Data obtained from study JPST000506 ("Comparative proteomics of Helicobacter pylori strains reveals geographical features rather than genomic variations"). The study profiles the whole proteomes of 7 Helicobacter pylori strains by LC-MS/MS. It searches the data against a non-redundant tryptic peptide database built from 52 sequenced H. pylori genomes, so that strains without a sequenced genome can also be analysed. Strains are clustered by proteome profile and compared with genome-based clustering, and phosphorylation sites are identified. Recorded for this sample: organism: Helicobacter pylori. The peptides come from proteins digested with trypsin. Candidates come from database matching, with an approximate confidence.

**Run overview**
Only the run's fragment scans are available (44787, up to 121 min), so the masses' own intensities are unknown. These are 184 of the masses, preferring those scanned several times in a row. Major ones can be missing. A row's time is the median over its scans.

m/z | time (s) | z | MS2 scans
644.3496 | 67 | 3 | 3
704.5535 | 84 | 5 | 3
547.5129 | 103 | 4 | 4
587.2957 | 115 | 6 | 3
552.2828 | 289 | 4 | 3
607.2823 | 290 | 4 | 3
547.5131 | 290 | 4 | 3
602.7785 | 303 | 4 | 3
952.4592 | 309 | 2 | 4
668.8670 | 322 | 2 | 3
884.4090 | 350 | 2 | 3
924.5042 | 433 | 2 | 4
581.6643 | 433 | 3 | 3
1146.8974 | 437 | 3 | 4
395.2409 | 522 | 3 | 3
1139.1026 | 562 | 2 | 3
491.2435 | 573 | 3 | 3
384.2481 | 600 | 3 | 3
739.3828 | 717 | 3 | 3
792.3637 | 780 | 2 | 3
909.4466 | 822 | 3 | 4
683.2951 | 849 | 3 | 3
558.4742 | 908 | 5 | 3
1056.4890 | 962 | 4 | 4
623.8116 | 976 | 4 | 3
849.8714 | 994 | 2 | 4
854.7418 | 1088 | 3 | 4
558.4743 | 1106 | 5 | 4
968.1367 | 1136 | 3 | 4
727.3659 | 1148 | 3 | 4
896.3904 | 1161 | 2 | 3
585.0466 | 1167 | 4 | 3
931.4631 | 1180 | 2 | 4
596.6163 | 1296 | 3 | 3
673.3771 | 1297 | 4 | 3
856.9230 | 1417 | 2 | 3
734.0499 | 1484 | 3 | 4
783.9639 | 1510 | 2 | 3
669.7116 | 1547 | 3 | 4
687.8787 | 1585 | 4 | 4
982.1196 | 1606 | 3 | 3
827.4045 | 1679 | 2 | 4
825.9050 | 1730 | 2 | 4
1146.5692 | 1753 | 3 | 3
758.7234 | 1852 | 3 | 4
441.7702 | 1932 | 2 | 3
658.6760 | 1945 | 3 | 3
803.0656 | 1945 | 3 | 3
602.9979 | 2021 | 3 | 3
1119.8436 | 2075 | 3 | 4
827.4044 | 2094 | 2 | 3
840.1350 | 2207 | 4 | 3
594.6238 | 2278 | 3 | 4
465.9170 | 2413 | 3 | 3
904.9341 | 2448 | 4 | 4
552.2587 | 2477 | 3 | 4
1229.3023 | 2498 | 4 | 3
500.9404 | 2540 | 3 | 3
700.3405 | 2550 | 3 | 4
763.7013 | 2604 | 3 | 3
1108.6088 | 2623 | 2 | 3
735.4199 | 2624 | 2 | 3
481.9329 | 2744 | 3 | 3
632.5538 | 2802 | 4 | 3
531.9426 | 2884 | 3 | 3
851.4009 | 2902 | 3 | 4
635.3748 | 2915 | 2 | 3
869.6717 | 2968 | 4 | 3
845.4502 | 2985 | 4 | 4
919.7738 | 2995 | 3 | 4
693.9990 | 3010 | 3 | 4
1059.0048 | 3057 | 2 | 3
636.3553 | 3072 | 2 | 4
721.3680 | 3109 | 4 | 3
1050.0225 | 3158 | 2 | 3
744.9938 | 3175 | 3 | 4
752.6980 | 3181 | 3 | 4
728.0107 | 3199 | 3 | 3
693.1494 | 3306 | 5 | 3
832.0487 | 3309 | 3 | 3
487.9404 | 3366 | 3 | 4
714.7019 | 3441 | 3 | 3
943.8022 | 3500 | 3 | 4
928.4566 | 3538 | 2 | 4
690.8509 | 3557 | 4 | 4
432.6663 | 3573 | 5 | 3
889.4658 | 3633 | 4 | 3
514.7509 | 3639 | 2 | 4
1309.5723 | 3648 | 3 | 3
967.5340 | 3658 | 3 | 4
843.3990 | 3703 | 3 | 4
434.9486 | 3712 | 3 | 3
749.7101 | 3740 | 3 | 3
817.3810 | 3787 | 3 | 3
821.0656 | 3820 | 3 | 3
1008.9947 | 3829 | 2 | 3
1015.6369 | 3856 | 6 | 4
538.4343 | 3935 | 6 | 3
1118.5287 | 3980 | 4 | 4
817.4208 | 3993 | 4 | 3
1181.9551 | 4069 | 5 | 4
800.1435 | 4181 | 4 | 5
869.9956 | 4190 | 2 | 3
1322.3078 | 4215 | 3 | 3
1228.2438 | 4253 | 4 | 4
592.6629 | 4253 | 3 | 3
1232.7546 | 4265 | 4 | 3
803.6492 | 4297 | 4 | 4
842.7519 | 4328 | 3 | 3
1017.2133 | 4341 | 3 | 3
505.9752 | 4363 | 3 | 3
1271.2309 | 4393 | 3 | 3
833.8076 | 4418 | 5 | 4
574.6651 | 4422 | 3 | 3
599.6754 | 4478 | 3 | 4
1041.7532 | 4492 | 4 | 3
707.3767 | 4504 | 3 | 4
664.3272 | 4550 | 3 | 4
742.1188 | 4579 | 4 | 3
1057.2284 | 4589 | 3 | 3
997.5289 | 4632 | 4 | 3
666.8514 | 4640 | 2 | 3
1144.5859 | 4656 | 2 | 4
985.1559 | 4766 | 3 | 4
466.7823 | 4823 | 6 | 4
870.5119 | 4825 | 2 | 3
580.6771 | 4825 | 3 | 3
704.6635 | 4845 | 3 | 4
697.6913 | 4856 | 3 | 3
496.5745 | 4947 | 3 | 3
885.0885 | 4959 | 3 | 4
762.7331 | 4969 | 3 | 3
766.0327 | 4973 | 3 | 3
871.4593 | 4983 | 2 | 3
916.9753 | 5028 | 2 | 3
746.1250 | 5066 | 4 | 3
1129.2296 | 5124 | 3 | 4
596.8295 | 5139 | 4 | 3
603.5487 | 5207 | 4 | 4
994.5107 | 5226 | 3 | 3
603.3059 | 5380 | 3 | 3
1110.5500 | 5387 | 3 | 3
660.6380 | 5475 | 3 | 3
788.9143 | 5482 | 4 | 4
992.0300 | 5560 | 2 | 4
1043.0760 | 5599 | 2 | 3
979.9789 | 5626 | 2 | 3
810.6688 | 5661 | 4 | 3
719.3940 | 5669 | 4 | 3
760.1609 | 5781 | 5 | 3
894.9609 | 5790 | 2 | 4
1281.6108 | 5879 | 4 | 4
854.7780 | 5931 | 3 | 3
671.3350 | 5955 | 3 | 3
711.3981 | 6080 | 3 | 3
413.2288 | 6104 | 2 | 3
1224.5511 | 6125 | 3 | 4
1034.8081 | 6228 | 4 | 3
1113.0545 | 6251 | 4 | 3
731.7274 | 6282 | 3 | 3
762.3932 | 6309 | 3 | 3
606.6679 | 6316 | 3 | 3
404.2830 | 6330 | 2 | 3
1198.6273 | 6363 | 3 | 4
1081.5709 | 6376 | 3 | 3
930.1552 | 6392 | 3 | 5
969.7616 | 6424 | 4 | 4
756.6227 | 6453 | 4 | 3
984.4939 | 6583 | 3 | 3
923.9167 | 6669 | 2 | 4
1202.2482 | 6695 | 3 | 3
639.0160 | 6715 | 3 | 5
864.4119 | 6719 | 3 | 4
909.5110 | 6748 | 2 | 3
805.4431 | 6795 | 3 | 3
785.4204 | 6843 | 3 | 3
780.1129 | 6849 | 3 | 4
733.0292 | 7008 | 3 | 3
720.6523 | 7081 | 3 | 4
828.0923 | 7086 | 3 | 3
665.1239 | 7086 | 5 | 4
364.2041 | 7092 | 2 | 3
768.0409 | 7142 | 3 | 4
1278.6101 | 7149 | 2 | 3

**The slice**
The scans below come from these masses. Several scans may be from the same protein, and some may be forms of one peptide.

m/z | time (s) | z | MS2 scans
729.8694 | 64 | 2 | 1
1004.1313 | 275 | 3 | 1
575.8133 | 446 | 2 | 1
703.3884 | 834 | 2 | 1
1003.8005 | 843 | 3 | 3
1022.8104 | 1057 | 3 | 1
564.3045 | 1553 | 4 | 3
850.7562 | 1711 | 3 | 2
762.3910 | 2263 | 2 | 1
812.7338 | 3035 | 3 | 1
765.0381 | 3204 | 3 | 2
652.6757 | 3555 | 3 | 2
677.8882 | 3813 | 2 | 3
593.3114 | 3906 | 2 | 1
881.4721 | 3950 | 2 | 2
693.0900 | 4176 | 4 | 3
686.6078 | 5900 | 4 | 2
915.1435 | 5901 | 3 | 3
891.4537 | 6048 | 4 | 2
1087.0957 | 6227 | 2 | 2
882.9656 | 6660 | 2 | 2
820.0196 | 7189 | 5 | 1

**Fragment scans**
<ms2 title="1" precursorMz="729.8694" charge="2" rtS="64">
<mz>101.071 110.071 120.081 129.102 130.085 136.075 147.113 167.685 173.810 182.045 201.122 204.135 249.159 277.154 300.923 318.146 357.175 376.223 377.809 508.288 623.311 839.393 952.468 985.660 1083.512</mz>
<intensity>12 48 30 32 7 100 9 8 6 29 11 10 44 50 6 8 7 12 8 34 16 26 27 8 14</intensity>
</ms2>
Call: LYVMLSEN[+0.9840]GYLR
Est. probability: 99%
From: Arginine decarboxylase (AM496_03255, A0ABD4B6K2)
Peak labels: {"y4": 508.288, "y5": 623.311, "y7": 839.393, "y8": 952.468, "y9": 1083.512, "b2": 277.154, "b3": 376.223, "a2": 249.159, "internal-LS": 201.122, "immonium Y": 136.075}

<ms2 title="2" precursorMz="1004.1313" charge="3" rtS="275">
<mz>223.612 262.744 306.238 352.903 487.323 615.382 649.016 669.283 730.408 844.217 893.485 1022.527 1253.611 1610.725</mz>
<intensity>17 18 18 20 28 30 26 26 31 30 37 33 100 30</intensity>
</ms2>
Call: ENHMQVLLEGNTDEFGSSEYN[+0.9840]QALGVK
Est. probability: 80%
Competing matches: ENHMQVLLEGNTDEFGSSEYNQ[+0.9840]ALGVK (5%)
From: Omp22 (omp22, Q9ZAW7)
Peak labels (top candidate): {"y5": 487.323, "y6": 615.382, "y7": 730.408, "y8": 893.485, "y9": 1022.527, "y12": 1253.611, "b14": 1610.725}

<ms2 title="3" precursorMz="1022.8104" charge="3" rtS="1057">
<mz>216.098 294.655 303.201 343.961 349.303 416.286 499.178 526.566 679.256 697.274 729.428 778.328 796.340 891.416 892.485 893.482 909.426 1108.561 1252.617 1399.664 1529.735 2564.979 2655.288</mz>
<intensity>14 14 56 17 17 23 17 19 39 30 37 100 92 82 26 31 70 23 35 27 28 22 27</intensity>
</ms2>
Call: [+57.0215]-ENHMQVLLEGNTDEFGSSEYNQALGVK
Est. probability: 20%
Competing matches: ENH[+57.0215]MQVLLEGNTDEFGSSEYNQALGVK (15%)
From: Omp22 (omp22, Q9ZAW7), if the peptide is right
Peak labels (top candidate): {"y3": 303.201, "y4": 416.286, "y7": 729.428, "y8": 892.485, "y10": 1108.561, "y12": 1252.617, "y13": 1399.664, "b5": 697.274, "b6": 796.340, "b7": 909.426, "b5-H2O": 679.256, "b6-H2O": 778.328, "b7-H2O": 891.416, "internal-NT": 216.098}

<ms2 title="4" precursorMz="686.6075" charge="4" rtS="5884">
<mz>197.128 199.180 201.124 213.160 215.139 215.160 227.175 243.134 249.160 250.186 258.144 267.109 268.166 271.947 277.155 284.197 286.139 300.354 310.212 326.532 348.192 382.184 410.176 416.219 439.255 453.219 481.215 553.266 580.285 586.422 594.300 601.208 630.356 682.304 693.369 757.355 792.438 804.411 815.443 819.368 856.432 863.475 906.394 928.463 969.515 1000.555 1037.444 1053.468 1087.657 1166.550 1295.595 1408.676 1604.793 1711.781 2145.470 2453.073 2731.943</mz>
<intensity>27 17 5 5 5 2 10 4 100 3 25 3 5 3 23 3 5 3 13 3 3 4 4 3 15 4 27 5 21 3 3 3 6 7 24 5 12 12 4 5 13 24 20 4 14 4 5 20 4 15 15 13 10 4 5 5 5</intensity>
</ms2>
Call: YISANHAVLVAPVLELFSHEYNEK
Est. probability: 99%
From: Arginine decarboxylase (AM496_03255, A0ABD4B6K2)
Peak labels: {"y4": 553.266, "y5": 682.304, "y6": 819.368, "y7": 906.394, "y8": 1053.468, "y9": 1166.550, "y10": 1295.595, "y11": 1408.676, "y13": 1604.793, "b2": 277.155, "b7": 757.355, "b8": 856.432, "b9": 969.515, "y2-H2O": 258.144, "a2": 249.160, "internal-PV": 197.128, "internal-IS": 201.124, "internal-VL": 213.160, "internal-LE-CO": 215.139, "internal-LE": 243.134, "internal-HE": 267.109, "internal-VAP": 268.166, "internal-AVL": 284.197, "internal-PVL": 310.212, "internal-LFS": 348.192, "internal-SANH": 410.176, "internal-PVLE": 439.255}

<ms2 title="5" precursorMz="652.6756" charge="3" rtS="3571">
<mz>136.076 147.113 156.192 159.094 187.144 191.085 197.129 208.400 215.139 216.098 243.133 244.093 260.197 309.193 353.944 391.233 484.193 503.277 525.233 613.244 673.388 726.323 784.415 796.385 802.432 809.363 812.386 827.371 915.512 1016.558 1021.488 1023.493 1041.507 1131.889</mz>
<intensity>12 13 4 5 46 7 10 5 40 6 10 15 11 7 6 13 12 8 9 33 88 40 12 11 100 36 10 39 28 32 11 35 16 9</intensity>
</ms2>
Call: SMQHEITLTIEGLNELK
Est. probability: 99%
From: Arginine decarboxylase (AM496_03255, A0ABD4B6K2)
Peak labels: {"y1": 147.113, "y2": 260.197, "y4": 503.277, "y6": 673.388, "y7": 802.432, "y8": 915.512, "y9": 1016.558, "b4": 484.193, "b5": 613.244, "b6": 726.323, "b7": 827.371, "b9": 1041.507, "y7-H2O": 784.415, "b7-H2O": 809.363, "b9-H2O": 1023.493, "a2": 191.085, "internal-IT-CO": 187.144, "internal-IT-H2O": 197.129, "internal-IT": 215.139, "internal-NE-CO": 216.098, "internal-EI": 243.133, "internal-NE": 244.093}

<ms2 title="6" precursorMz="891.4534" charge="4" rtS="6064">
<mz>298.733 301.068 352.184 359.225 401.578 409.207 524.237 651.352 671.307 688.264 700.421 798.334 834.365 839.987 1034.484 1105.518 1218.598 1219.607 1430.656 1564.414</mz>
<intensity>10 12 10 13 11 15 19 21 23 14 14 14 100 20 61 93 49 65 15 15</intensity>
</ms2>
Call: EEPKQEPAPVVEEKPAVESGTIIASIYFDFDK
Est. probability: 60%
From: Omp22 (omp22, Q9ZAW7) (or a close relative), if the peptide is right
Peak labels: {"y3": 409.207, "y4": 524.237, "y5": 671.307, "y6": 834.365, "y8": 1034.484, "y9": 1105.518, "y10": 1218.598, "y10 M+1": 1219.607}

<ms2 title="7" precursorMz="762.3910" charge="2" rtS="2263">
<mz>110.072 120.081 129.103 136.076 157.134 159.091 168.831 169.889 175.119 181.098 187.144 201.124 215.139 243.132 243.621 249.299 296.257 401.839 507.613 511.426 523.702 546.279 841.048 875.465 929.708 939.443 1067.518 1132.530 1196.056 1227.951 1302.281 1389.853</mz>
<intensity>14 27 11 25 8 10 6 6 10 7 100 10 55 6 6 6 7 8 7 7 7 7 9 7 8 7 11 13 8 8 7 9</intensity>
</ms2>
Call: TIIEQEM[+15.9949]DLLFR
Est. probability: 90%
From: Trigger factor (tig, P56420)
Peak labels: {"y1": 175.119, "y7": 939.443, "y8": 1067.518, "b2": 215.139, "y7-CH4SO": 875.465, "a2": 187.144, "internal-IE": 243.132, "immonium F": 120.081}

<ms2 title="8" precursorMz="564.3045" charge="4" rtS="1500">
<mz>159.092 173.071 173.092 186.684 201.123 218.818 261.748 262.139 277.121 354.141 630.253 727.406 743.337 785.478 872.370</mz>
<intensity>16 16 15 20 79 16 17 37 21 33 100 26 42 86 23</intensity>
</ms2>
Call: DTHFEIEADIGLKPTIVLDK
Est. probability: 90%
From: Trigger factor (tig, P56420)
Peak labels: {"y2": 262.139, "y7": 785.478, "b3": 354.141, "b5": 630.253, "b6": 743.337, "internal-FE": 277.121}

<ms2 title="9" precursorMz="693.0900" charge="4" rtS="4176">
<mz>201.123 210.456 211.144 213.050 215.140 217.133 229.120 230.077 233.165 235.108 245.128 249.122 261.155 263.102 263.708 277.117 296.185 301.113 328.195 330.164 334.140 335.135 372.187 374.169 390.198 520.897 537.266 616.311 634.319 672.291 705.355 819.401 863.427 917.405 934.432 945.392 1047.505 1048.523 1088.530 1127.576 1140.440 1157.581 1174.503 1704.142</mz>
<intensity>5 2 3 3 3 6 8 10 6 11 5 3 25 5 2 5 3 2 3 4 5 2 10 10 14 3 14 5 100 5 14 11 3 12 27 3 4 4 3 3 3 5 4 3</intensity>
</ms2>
Call: KAQNDDKLTIDFEGFIDNAPFEGGK
Est. probability: 90%
From: Trigger factor (tig, P56420)
Peak labels: {"y3": 261.155, "y4": 390.198, "y5": 537.266, "y6": 634.319, "y7": 705.355, "y8": 819.401, "y9": 934.432, "y10": 1047.505, "b3": 328.195, "b6": 672.291, "y4-H2O": 372.187, "y6-H2O": 616.311, "y9-NH3": 917.405, "internal-ID-CO": 201.123, "internal-LT": 215.140, "internal-PF-CO": 217.133, "internal-ID": 229.120, "internal-ND": 230.077, "internal-DF-CO": 235.108, "internal-PF": 245.128, "internal-FE-CO": 249.122, "internal-DF": 263.102, "internal-FE": 277.117, "internal-DNA": 301.113, "internal-TID": 330.164, "internal-FEG": 334.140, "internal-PFE": 374.169}

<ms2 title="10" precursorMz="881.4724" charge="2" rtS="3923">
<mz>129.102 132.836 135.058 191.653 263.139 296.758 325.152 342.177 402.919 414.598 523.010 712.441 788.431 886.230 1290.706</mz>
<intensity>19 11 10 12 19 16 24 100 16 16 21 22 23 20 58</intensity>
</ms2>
Call: VNQMPSFVFPLVQGAK
Est. probability: 60%
From: Arginine decarboxylase (AM496_03255, A0ABD4B6K2), if the peptide is right
Peak labels: {"y7": 712.441, "b3": 342.177, "y1-H2O": 129.102, "b3-NH3": 325.152}

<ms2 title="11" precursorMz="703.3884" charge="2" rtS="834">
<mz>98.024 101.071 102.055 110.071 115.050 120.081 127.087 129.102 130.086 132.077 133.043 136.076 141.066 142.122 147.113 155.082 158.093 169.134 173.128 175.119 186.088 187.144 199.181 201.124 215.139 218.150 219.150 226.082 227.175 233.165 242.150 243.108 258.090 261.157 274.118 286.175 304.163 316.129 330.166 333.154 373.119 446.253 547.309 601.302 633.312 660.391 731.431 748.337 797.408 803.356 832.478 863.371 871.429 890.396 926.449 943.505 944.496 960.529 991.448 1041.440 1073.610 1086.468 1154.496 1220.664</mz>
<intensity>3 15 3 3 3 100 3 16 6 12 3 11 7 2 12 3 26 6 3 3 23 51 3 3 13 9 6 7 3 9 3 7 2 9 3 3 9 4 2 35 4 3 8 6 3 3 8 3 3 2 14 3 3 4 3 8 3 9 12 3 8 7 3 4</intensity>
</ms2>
Call: NAFLQTALTLDAK
Est. probability: 99%
From: ABC transporter (AM496_01985, A0ABD4B6S5)
Peak labels: {"y1": 147.113, "y2": 218.150, "y5": 547.309, "y6": 660.391, "y7": 731.431, "y8": 832.478, "b2": 186.088, "b3": 333.154, "b10": 1073.610, "y1-H2O": 129.102, "y1-NH3": 130.086, "y2-NH3": 201.124, "b3-NH3": 316.129, "a2": 158.093, "internal-LT-CO": 187.144, "internal-LT": 215.139, "internal-LQ": 242.150, "internal-TAL": 286.175, "internal-TLD": 330.166, "immonium Q": 101.071, "immonium F": 120.081}

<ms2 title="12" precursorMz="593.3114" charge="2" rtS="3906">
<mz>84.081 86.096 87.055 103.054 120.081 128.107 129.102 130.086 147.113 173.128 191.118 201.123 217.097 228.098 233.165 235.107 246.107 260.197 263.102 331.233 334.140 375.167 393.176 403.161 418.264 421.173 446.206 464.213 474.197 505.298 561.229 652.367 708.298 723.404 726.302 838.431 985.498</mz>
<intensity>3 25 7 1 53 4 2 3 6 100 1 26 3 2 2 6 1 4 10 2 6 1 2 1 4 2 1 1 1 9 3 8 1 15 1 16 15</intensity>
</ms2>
Call: SLFDAFSSAIK
Est. probability: 99%
From: Arginine decarboxylase (AM496_03255, A0ABD4B6K2)
Peak labels: {"y1": 147.113, "y2": 260.197, "y3": 331.233, "y4": 418.264, "y5": 505.298, "y6": 652.367, "y7": 723.404, "y8": 838.431, "y9": 985.498, "b2": 201.123, "y1-H2O": 129.102, "y1-NH3": 130.086, "a2": 173.128, "internal-FS-H2O": 217.097, "internal-SSA-H2O": 228.098, "internal-FS": 235.107, "internal-SSA": 246.107, "internal-FD": 263.102, "internal-FDA": 334.140, "internal-AFSS": 393.176, "internal-DAFS": 421.173, "immonium K-NH3": 84.081, "immonium L/I": 86.096, "immonium F": 120.081}

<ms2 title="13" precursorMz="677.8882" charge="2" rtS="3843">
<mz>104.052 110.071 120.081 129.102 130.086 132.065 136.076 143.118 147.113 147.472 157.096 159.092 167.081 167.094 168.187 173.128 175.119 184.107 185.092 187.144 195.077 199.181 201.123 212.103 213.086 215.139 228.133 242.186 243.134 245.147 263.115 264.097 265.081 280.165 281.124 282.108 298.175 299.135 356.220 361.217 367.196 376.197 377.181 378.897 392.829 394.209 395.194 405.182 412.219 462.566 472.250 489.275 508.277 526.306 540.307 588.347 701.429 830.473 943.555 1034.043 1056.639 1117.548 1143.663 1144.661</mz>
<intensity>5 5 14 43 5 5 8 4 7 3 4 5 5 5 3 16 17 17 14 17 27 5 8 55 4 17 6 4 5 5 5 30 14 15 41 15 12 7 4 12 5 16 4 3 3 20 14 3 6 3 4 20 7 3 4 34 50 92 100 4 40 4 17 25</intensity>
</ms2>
Call: NPSLLEIVQSVR
Est. probability: 99%
From: Arginine decarboxylase (AM496_03255, A0ABD4B6K2)
Peak labels: {"y1": 175.119, "y3": 361.217, "y4": 489.275, "y5": 588.347, "y6": 701.429, "y7": 830.473, "y8": 943.555, "y9": 1056.639, "y10": 1143.663, "b2": 212.103, "b3": 299.135, "b4": 412.219, "y4-NH3": 472.250, "b2-NH3": 195.077, "b3-H2O": 281.124, "b3-NH3": 282.108, "b4-H2O": 394.209, "b4-NH3": 395.194, "b5-NH3": 508.277, "a2": 184.107, "internal-PS-CO": 157.096, "internal-PS-H2O": 167.081, "internal-SL-CO": 173.128, "internal-PS": 185.092, "internal-SL": 201.123, "internal-LE-CO": 215.139, "internal-VQ": 228.133, "internal-LE": 243.134, "internal-PSL-H2O": 280.165, "internal-PSL": 298.175, "internal-LLE": 356.220}

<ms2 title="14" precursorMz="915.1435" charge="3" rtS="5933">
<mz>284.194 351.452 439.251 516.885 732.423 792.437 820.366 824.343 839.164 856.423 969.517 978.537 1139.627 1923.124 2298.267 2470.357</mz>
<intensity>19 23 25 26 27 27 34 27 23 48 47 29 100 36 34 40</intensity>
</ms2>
Call: YISANHAVLVAPVLELFSHEYNEK
Est. probability: 60%
From: Arginine decarboxylase (AM496_03255, A0ABD4B6K2), if the peptide is right
Peak labels: {"b8": 856.423, "b9": 969.517, "b11": 1139.627}

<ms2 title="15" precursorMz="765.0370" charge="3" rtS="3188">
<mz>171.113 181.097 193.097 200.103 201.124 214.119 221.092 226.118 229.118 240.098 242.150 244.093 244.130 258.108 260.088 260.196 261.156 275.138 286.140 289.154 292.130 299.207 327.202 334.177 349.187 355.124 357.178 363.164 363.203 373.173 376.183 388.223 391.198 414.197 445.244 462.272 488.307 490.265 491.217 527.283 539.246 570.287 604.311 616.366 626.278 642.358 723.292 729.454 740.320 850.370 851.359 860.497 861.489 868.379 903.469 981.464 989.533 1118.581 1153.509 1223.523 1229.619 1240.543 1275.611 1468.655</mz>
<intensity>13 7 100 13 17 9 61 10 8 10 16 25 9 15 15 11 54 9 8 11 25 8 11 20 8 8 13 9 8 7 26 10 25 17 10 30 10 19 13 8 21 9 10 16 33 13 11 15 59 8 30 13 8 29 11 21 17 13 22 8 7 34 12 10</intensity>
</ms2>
Call: YQAQIEQDAQEEMIQEVLK
Est. probability: 90%
From: Trigger factor (tig, P56420)
Peak labels: {"y2": 260.196, "y4": 488.307, "y5": 616.366, "y6": 729.454, "y7": 860.497, "y8": 989.533, "y9": 1118.581, "b2": 292.130, "b3": 363.164, "b4": 491.217, "b5": 604.311, "y10-NH3": 1229.619}

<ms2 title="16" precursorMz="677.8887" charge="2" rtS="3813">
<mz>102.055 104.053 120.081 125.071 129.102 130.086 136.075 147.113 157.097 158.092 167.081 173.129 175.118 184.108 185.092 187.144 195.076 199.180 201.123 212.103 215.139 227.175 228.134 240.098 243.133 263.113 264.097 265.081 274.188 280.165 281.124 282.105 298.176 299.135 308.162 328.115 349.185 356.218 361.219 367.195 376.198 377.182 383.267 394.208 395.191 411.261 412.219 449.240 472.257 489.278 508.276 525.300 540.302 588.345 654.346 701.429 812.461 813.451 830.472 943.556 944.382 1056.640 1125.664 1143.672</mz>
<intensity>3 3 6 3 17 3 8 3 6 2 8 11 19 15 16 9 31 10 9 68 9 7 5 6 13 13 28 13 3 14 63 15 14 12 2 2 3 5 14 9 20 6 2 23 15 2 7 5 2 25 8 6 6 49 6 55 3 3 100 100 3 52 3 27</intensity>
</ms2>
Same precursor as scan 13. The peaks in common include scan 13's y3, y4, y5, y6, y7, y8, y9 and y10.
Call: NPSLLEIVQSVR
Est. probability: 99%
From: Arginine decarboxylase (AM496_03255, A0ABD4B6K2)
Peak labels: {"y1": 175.118, "y2": 274.188, "y3": 361.219, "y4": 489.278, "y5": 588.345, "y6": 701.429, "y7": 830.472, "y8": 943.556, "y9": 1056.640, "y10": 1143.672, "b2": 212.103, "b3": 299.135, "b4": 412.219, "b5": 525.300, "b6": 654.346, "y1-NH3": 158.092, "y7-H2O": 812.461, "y7-NH3": 813.451, "y10-H2O": 1125.664, "b2-NH3": 195.076, "b3-H2O": 281.124, "b3-NH3": 282.105, "b4-H2O": 394.208, "b4-NH3": 395.191, "b5-NH3": 508.276, "a2": 184.108, "internal-PS-CO": 157.097, "internal-PS-H2O": 167.081, "internal-SL-CO": 173.129, "internal-PS": 185.092, "internal-LL-CO": 199.180, "internal-SL": 201.123, "internal-LE-CO": 215.139, "internal-LL": 227.175, "internal-VQ": 228.134, "internal-LE": 243.133, "internal-PSL-H2O": 280.165, "internal-PSL": 298.176, "internal-LLE": 356.218, "internal-PSLL": 411.261, "internal-PSLLE": 540.302, "immonium E": 102.055}

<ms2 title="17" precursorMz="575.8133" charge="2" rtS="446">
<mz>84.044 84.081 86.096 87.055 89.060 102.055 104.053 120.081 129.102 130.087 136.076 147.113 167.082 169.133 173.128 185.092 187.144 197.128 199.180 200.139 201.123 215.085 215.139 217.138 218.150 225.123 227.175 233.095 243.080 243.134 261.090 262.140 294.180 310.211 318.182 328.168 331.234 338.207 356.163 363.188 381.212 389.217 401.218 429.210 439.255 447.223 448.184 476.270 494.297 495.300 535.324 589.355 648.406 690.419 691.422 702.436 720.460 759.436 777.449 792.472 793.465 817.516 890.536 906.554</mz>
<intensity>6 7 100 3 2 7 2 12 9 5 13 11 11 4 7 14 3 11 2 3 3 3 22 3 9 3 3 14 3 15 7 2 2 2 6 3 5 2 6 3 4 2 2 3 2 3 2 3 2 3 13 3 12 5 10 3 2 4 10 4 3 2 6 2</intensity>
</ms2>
Call: EMIELGFIAK
Est. probability: 99%
From: Arginine decarboxylase (AM496_03255, A0ABD4B6K2)
Peak labels: {"y1": 147.113, "y2": 218.150, "y3": 331.234, "y5": 535.324, "y6": 648.406, "y7": 777.449, "y8": 890.536, "b2": 261.090, "y1-H2O": 129.102, "y1-NH3": 130.087, "y2-H2O": 200.139, "y2-NH3": 201.123, "y7-H2O": 759.436, "b2-H2O": 243.080, "b3-H2O": 356.163, "a1": 102.055, "a2": 233.095, "internal-IE-CO": 215.139, "internal-IE-H2O": 225.123, "internal-IE": 243.134, "internal-LGF": 318.182, "internal-GFIA": 389.217, "internal-ELGF": 447.223, "immonium E-H2O": 84.044, "immonium K-NH3": 84.081, "immonium L/I": 86.096, "immonium M": 104.053, "immonium F": 120.081}

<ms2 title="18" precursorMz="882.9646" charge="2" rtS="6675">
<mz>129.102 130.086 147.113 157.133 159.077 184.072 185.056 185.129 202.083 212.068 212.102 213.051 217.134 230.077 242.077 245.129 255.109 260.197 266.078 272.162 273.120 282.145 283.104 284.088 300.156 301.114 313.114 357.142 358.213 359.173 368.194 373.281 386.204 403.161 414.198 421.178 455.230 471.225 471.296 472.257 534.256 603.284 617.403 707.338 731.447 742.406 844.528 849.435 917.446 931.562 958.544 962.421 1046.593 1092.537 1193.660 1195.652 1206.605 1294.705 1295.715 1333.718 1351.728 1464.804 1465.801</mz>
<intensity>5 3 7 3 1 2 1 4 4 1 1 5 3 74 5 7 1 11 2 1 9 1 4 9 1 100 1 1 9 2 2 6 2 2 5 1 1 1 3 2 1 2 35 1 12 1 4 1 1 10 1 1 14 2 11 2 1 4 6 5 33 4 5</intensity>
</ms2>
Call: NDAIGTFDSLNPFILK
Est. probability: 99%
From: Extracellular solute-binding protein (RGC63_05710, A0AAW9KPS0)
Peak labels: {"y1": 147.113, "y2": 260.197, "y3": 373.281, "y5": 617.403, "y6": 731.447, "y7": 844.528, "y8": 931.562, "y9": 1046.593, "y10": 1193.660, "y11": 1294.705, "y12": 1351.728, "y13": 1464.804, "b2": 230.077, "b3": 301.114, "b4": 414.198, "b5": 471.225, "y1-H2O": 129.102, "y1-NH3": 130.086, "y12-H2O": 1333.718, "b2-H2O": 212.068, "b2-NH3": 213.051, "b3-H2O": 283.104, "b3-NH3": 284.088, "a2": 202.083, "a3": 273.120, "a4": 386.204, "internal-AI-CO": 157.133, "internal-GT": 159.077, "internal-AI": 185.129, "internal-NP": 212.102, "internal-PF-CO": 217.134, "internal-PF": 245.129, "internal-IGT": 272.162, "internal-DAI": 300.156, "internal-PFI": 358.213, "internal-NPF": 359.173, "internal-PFIL": 471.296, "internal-LNPF": 472.257, "y11 M+1": 1295.715, "y13 M+1": 1465.801}

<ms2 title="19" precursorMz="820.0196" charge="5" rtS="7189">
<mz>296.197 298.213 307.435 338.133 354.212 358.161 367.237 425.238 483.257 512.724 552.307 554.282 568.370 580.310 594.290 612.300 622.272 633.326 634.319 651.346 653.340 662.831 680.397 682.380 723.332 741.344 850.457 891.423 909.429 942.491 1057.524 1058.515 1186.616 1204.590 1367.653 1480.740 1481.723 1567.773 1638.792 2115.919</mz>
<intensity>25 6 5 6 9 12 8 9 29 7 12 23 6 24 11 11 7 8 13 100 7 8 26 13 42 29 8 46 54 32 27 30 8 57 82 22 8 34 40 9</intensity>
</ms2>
Call: EEPKQEPAPVVEEKPAVESGTIIASIYFDFDKYEIK
Est. probability: 90%
From: Omp22 (omp22, Q9ZAW7) (or a close relative)
Peak labels: {"y4": 552.307, "y5": 680.397, "y7": 942.491, "y8": 1057.524, "y9": 1204.590, "y10": 1367.653, "y11": 1480.740, "y12": 1567.773, "y13": 1638.792, "b5": 612.300, "b6": 741.344, "b8": 909.429, "b3-H2O": 338.133, "b5-H2O": 594.290, "b6-H2O": 723.332, "b8-H2O": 891.423, "b11-H2O": 1186.616, "internal-PVV": 296.197, "internal-IIA": 298.213, "internal-PKQ": 354.212, "internal-VEE": 358.161, "internal-APVV": 367.237, "internal-PVVE": 425.238, "internal-EPKQ": 483.257, "internal-PVVEE": 554.282, "internal-PKQEP": 580.310, "internal-PKQEPA": 651.346, "internal-PVVEEK": 682.380}

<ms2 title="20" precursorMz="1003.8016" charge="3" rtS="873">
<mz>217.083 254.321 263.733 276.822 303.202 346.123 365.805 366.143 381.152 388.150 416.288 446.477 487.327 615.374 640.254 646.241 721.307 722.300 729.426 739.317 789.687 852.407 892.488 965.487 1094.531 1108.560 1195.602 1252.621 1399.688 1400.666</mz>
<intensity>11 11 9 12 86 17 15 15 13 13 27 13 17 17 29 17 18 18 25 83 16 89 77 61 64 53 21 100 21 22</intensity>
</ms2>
Call: ENHMQVLLEGNTDEFGSSEYNQALGVK
Est. probability: 99%
From: Omp22 (omp22, Q9ZAW7)
Peak labels: {"y3": 303.202, "y4": 416.288, "y5": 487.327, "y6": 615.374, "y7": 729.426, "y8": 892.488, "y10": 1108.560, "y11": 1195.602, "y12": 1252.621, "y13": 1399.688, "b3": 381.152, "b5": 640.254, "b6": 739.317, "b7": 852.407, "b8": 965.487, "b9": 1094.531, "b6-H2O": 721.307, "b6-NH3": 722.300, "internal-TD": 217.083, "internal-TDE": 346.123, "internal-GNTD": 388.150}

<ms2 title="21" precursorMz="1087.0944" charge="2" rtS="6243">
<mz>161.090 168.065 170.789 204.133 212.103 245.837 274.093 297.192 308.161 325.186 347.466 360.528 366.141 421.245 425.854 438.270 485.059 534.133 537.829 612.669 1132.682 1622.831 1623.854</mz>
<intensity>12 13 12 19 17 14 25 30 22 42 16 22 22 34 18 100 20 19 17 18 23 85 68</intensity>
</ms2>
Call: NPLLIPVSSGPYVIASFDVGK
Est. probability: 90%
From: Extracellular solute-binding protein (RGC63_05710, A0AAW9KPS0)
Peak labels: {"y2": 204.133, "y16": 1622.831, "b2": 212.103, "b3": 325.186, "b4": 438.270, "b3-NH3": 308.161, "b4-NH3": 421.245, "a3": 297.192}

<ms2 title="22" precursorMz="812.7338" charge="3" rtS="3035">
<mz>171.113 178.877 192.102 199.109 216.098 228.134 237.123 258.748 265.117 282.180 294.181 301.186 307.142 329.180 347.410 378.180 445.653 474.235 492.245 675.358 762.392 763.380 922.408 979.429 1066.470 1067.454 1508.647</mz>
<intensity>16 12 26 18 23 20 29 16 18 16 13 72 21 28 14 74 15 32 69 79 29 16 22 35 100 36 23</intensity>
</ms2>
Call: no peptide assigned

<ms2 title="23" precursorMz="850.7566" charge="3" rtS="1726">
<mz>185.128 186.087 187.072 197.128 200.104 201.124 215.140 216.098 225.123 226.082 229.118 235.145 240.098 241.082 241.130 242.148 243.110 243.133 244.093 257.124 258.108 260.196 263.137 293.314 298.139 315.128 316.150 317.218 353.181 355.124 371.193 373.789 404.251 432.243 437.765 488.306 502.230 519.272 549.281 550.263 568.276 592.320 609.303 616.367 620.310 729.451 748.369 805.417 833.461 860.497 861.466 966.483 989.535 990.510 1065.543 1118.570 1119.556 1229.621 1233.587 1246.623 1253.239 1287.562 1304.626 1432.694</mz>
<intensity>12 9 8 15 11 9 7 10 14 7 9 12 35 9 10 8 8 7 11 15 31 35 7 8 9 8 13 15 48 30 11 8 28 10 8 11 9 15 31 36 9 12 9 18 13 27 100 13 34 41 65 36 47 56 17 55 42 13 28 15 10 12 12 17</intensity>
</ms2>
Against scan 15, this peptide measures about 257.16 Da heavier. The peaks in common include that scan's y2, y4, y5, y6, y7 and y8. Moved by the same mass: scan 15's b2 to 549.281 (b4 here), b3 to 620.310 (b5 here), b4 to 748.369 (b6 here), b5 to 861.466 (b7 here).
Call: TRYQAQIEQDAQEEMIQEVLK
Est. probability: 99%
From: Trigger factor (tig, P56420)
Peak labels: {"y2": 260.196, "y4": 488.306, "y5": 616.367, "y6": 729.451, "y7": 860.497, "y8": 989.535, "y10": 1246.623, "y18²⁺": 1065.543, "b4": 549.281, "b5": 620.310, "b6": 748.369, "b7": 861.466, "b8": 990.510, "b9": 1118.570, "b10": 1233.587, "b11": 1304.626, "b12": 1432.694, "y10-NH3": 1229.621, "b2-NH3": 241.130, "a5": 592.320, "a7": 833.461, "internal-DA": 187.072, "internal-QA": 200.104, "internal-EV-CO": 201.124, "internal-IE-CO": 215.140, "internal-QD-CO": 216.098, "internal-IE-H2O": 225.123, "internal-EV": 229.118, "internal-EQ-H2O": 240.098, "internal-QI": 242.148, "internal-IE": 243.133, "internal-QD": 244.093, "internal-EQ": 258.108, "internal-QDA": 315.128, "internal-QIE-H2O": 353.181, "internal-QIE": 371.193, "internal-EMIQ": 502.230, "internal-RYQA": 519.272}

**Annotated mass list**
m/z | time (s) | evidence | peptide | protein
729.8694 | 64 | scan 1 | LYVMLSEN[+0.9840]GYLR | Arginine decarboxylase (A0ABD4B6K2)
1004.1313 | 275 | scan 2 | ENHMQVLLEGNTDEFGSSEYN[+0.9840]QALGVK (site uncertain) | omp22
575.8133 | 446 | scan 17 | EMIELGFIAK | Arginine decarboxylase (A0ABD4B6K2)
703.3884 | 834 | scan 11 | NAFLQTALTLDAK | ABC transporter (A0ABD4B6S5)
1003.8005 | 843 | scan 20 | ENHMQVLLEGNTDEFGSSEYNQALGVK | omp22
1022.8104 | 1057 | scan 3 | [+57.0215]-ENHMQVLLEGNTDEFGSSEYNQALGVK (only a guess) | omp22, if the peptide is right
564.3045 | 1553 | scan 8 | DTHFEIEADIGLKPTIVLDK | tig
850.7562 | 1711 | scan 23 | TRYQAQIEQDAQEEMIQEVLK | tig
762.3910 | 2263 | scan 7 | TIIEQEM[+15.9949]DLLFR | tig
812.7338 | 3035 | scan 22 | unlabelled | -
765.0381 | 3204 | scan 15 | YQAQIEQDAQEEMIQEVLK | tig
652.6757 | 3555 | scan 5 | SMQHEITLTIEGLNELK | Arginine decarboxylase (A0ABD4B6K2)
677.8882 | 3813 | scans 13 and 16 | NPSLLEIVQSVR | Arginine decarboxylase (A0ABD4B6K2)
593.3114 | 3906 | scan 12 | SLFDAFSSAIK | Arginine decarboxylase (A0ABD4B6K2)
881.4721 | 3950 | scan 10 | VNQMPSFVFPLVQGAK (uncertain) | Arginine decarboxylase (A0ABD4B6K2), if the peptide is right
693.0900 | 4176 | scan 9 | KAQNDDKLTIDFEGFIDNAPFEGGK | tig
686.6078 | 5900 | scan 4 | YISANHAVLVAPVLELFSHEYNEK | Arginine decarboxylase (A0ABD4B6K2)
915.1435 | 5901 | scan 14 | YISANHAVLVAPVLELFSHEYNEK (uncertain) | Arginine decarboxylase (A0ABD4B6K2), if the peptide is right
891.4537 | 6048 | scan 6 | EEPKQEPAPVVEEKPAVESGTIIASIYFDFDK (uncertain) | omp22 (or a close relative), if the peptide is right
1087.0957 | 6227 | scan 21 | NPLLIPVSSGPYVIASFDVGK | Extracellular solute-binding protein (A0AAW9KPS0)
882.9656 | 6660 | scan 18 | NDAIGTFDSLNPFILK | Extracellular solute-binding protein (A0AAW9KPS0)
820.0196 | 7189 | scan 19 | EEPKQEPAPVVEEKPAVESGTIIASIYFDFDKYEIK | omp22 (or a close relative)

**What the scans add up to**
- Scans 1, 4, 5, 12, 13, 16 and 17: 6 peptides of Arginine decarboxylase (AM496_03255, A0ABD4B6K2). These scans cover residues 31-42, 64-74, 141-167, 328-351 and 601-612 of its 615 residues. Scans 10 and 14 may belong here too.
- Scans 2, 19 and 20: 2 peptides of Omp22 (omp22, Q9ZAW7). These scans cover residues 51-86 and 102-128 of its 179 residues. 1 of the peptides could also come from a close relative. Scans 3 and 6 may belong here too.
- Scans 7, 8, 9, 15 and 23: 5 peptides of Trigger factor (tig, P56420). These scans cover residues 56-76, 102-121, 161-185 and 312-323 of its 451 residues.
- Scans 18 and 21: 2 peptides of Extracellular solute-binding protein (RGC63_05710, A0AAW9KPS0). These scans cover residues 50-65 and 196-216 of its 592 residues.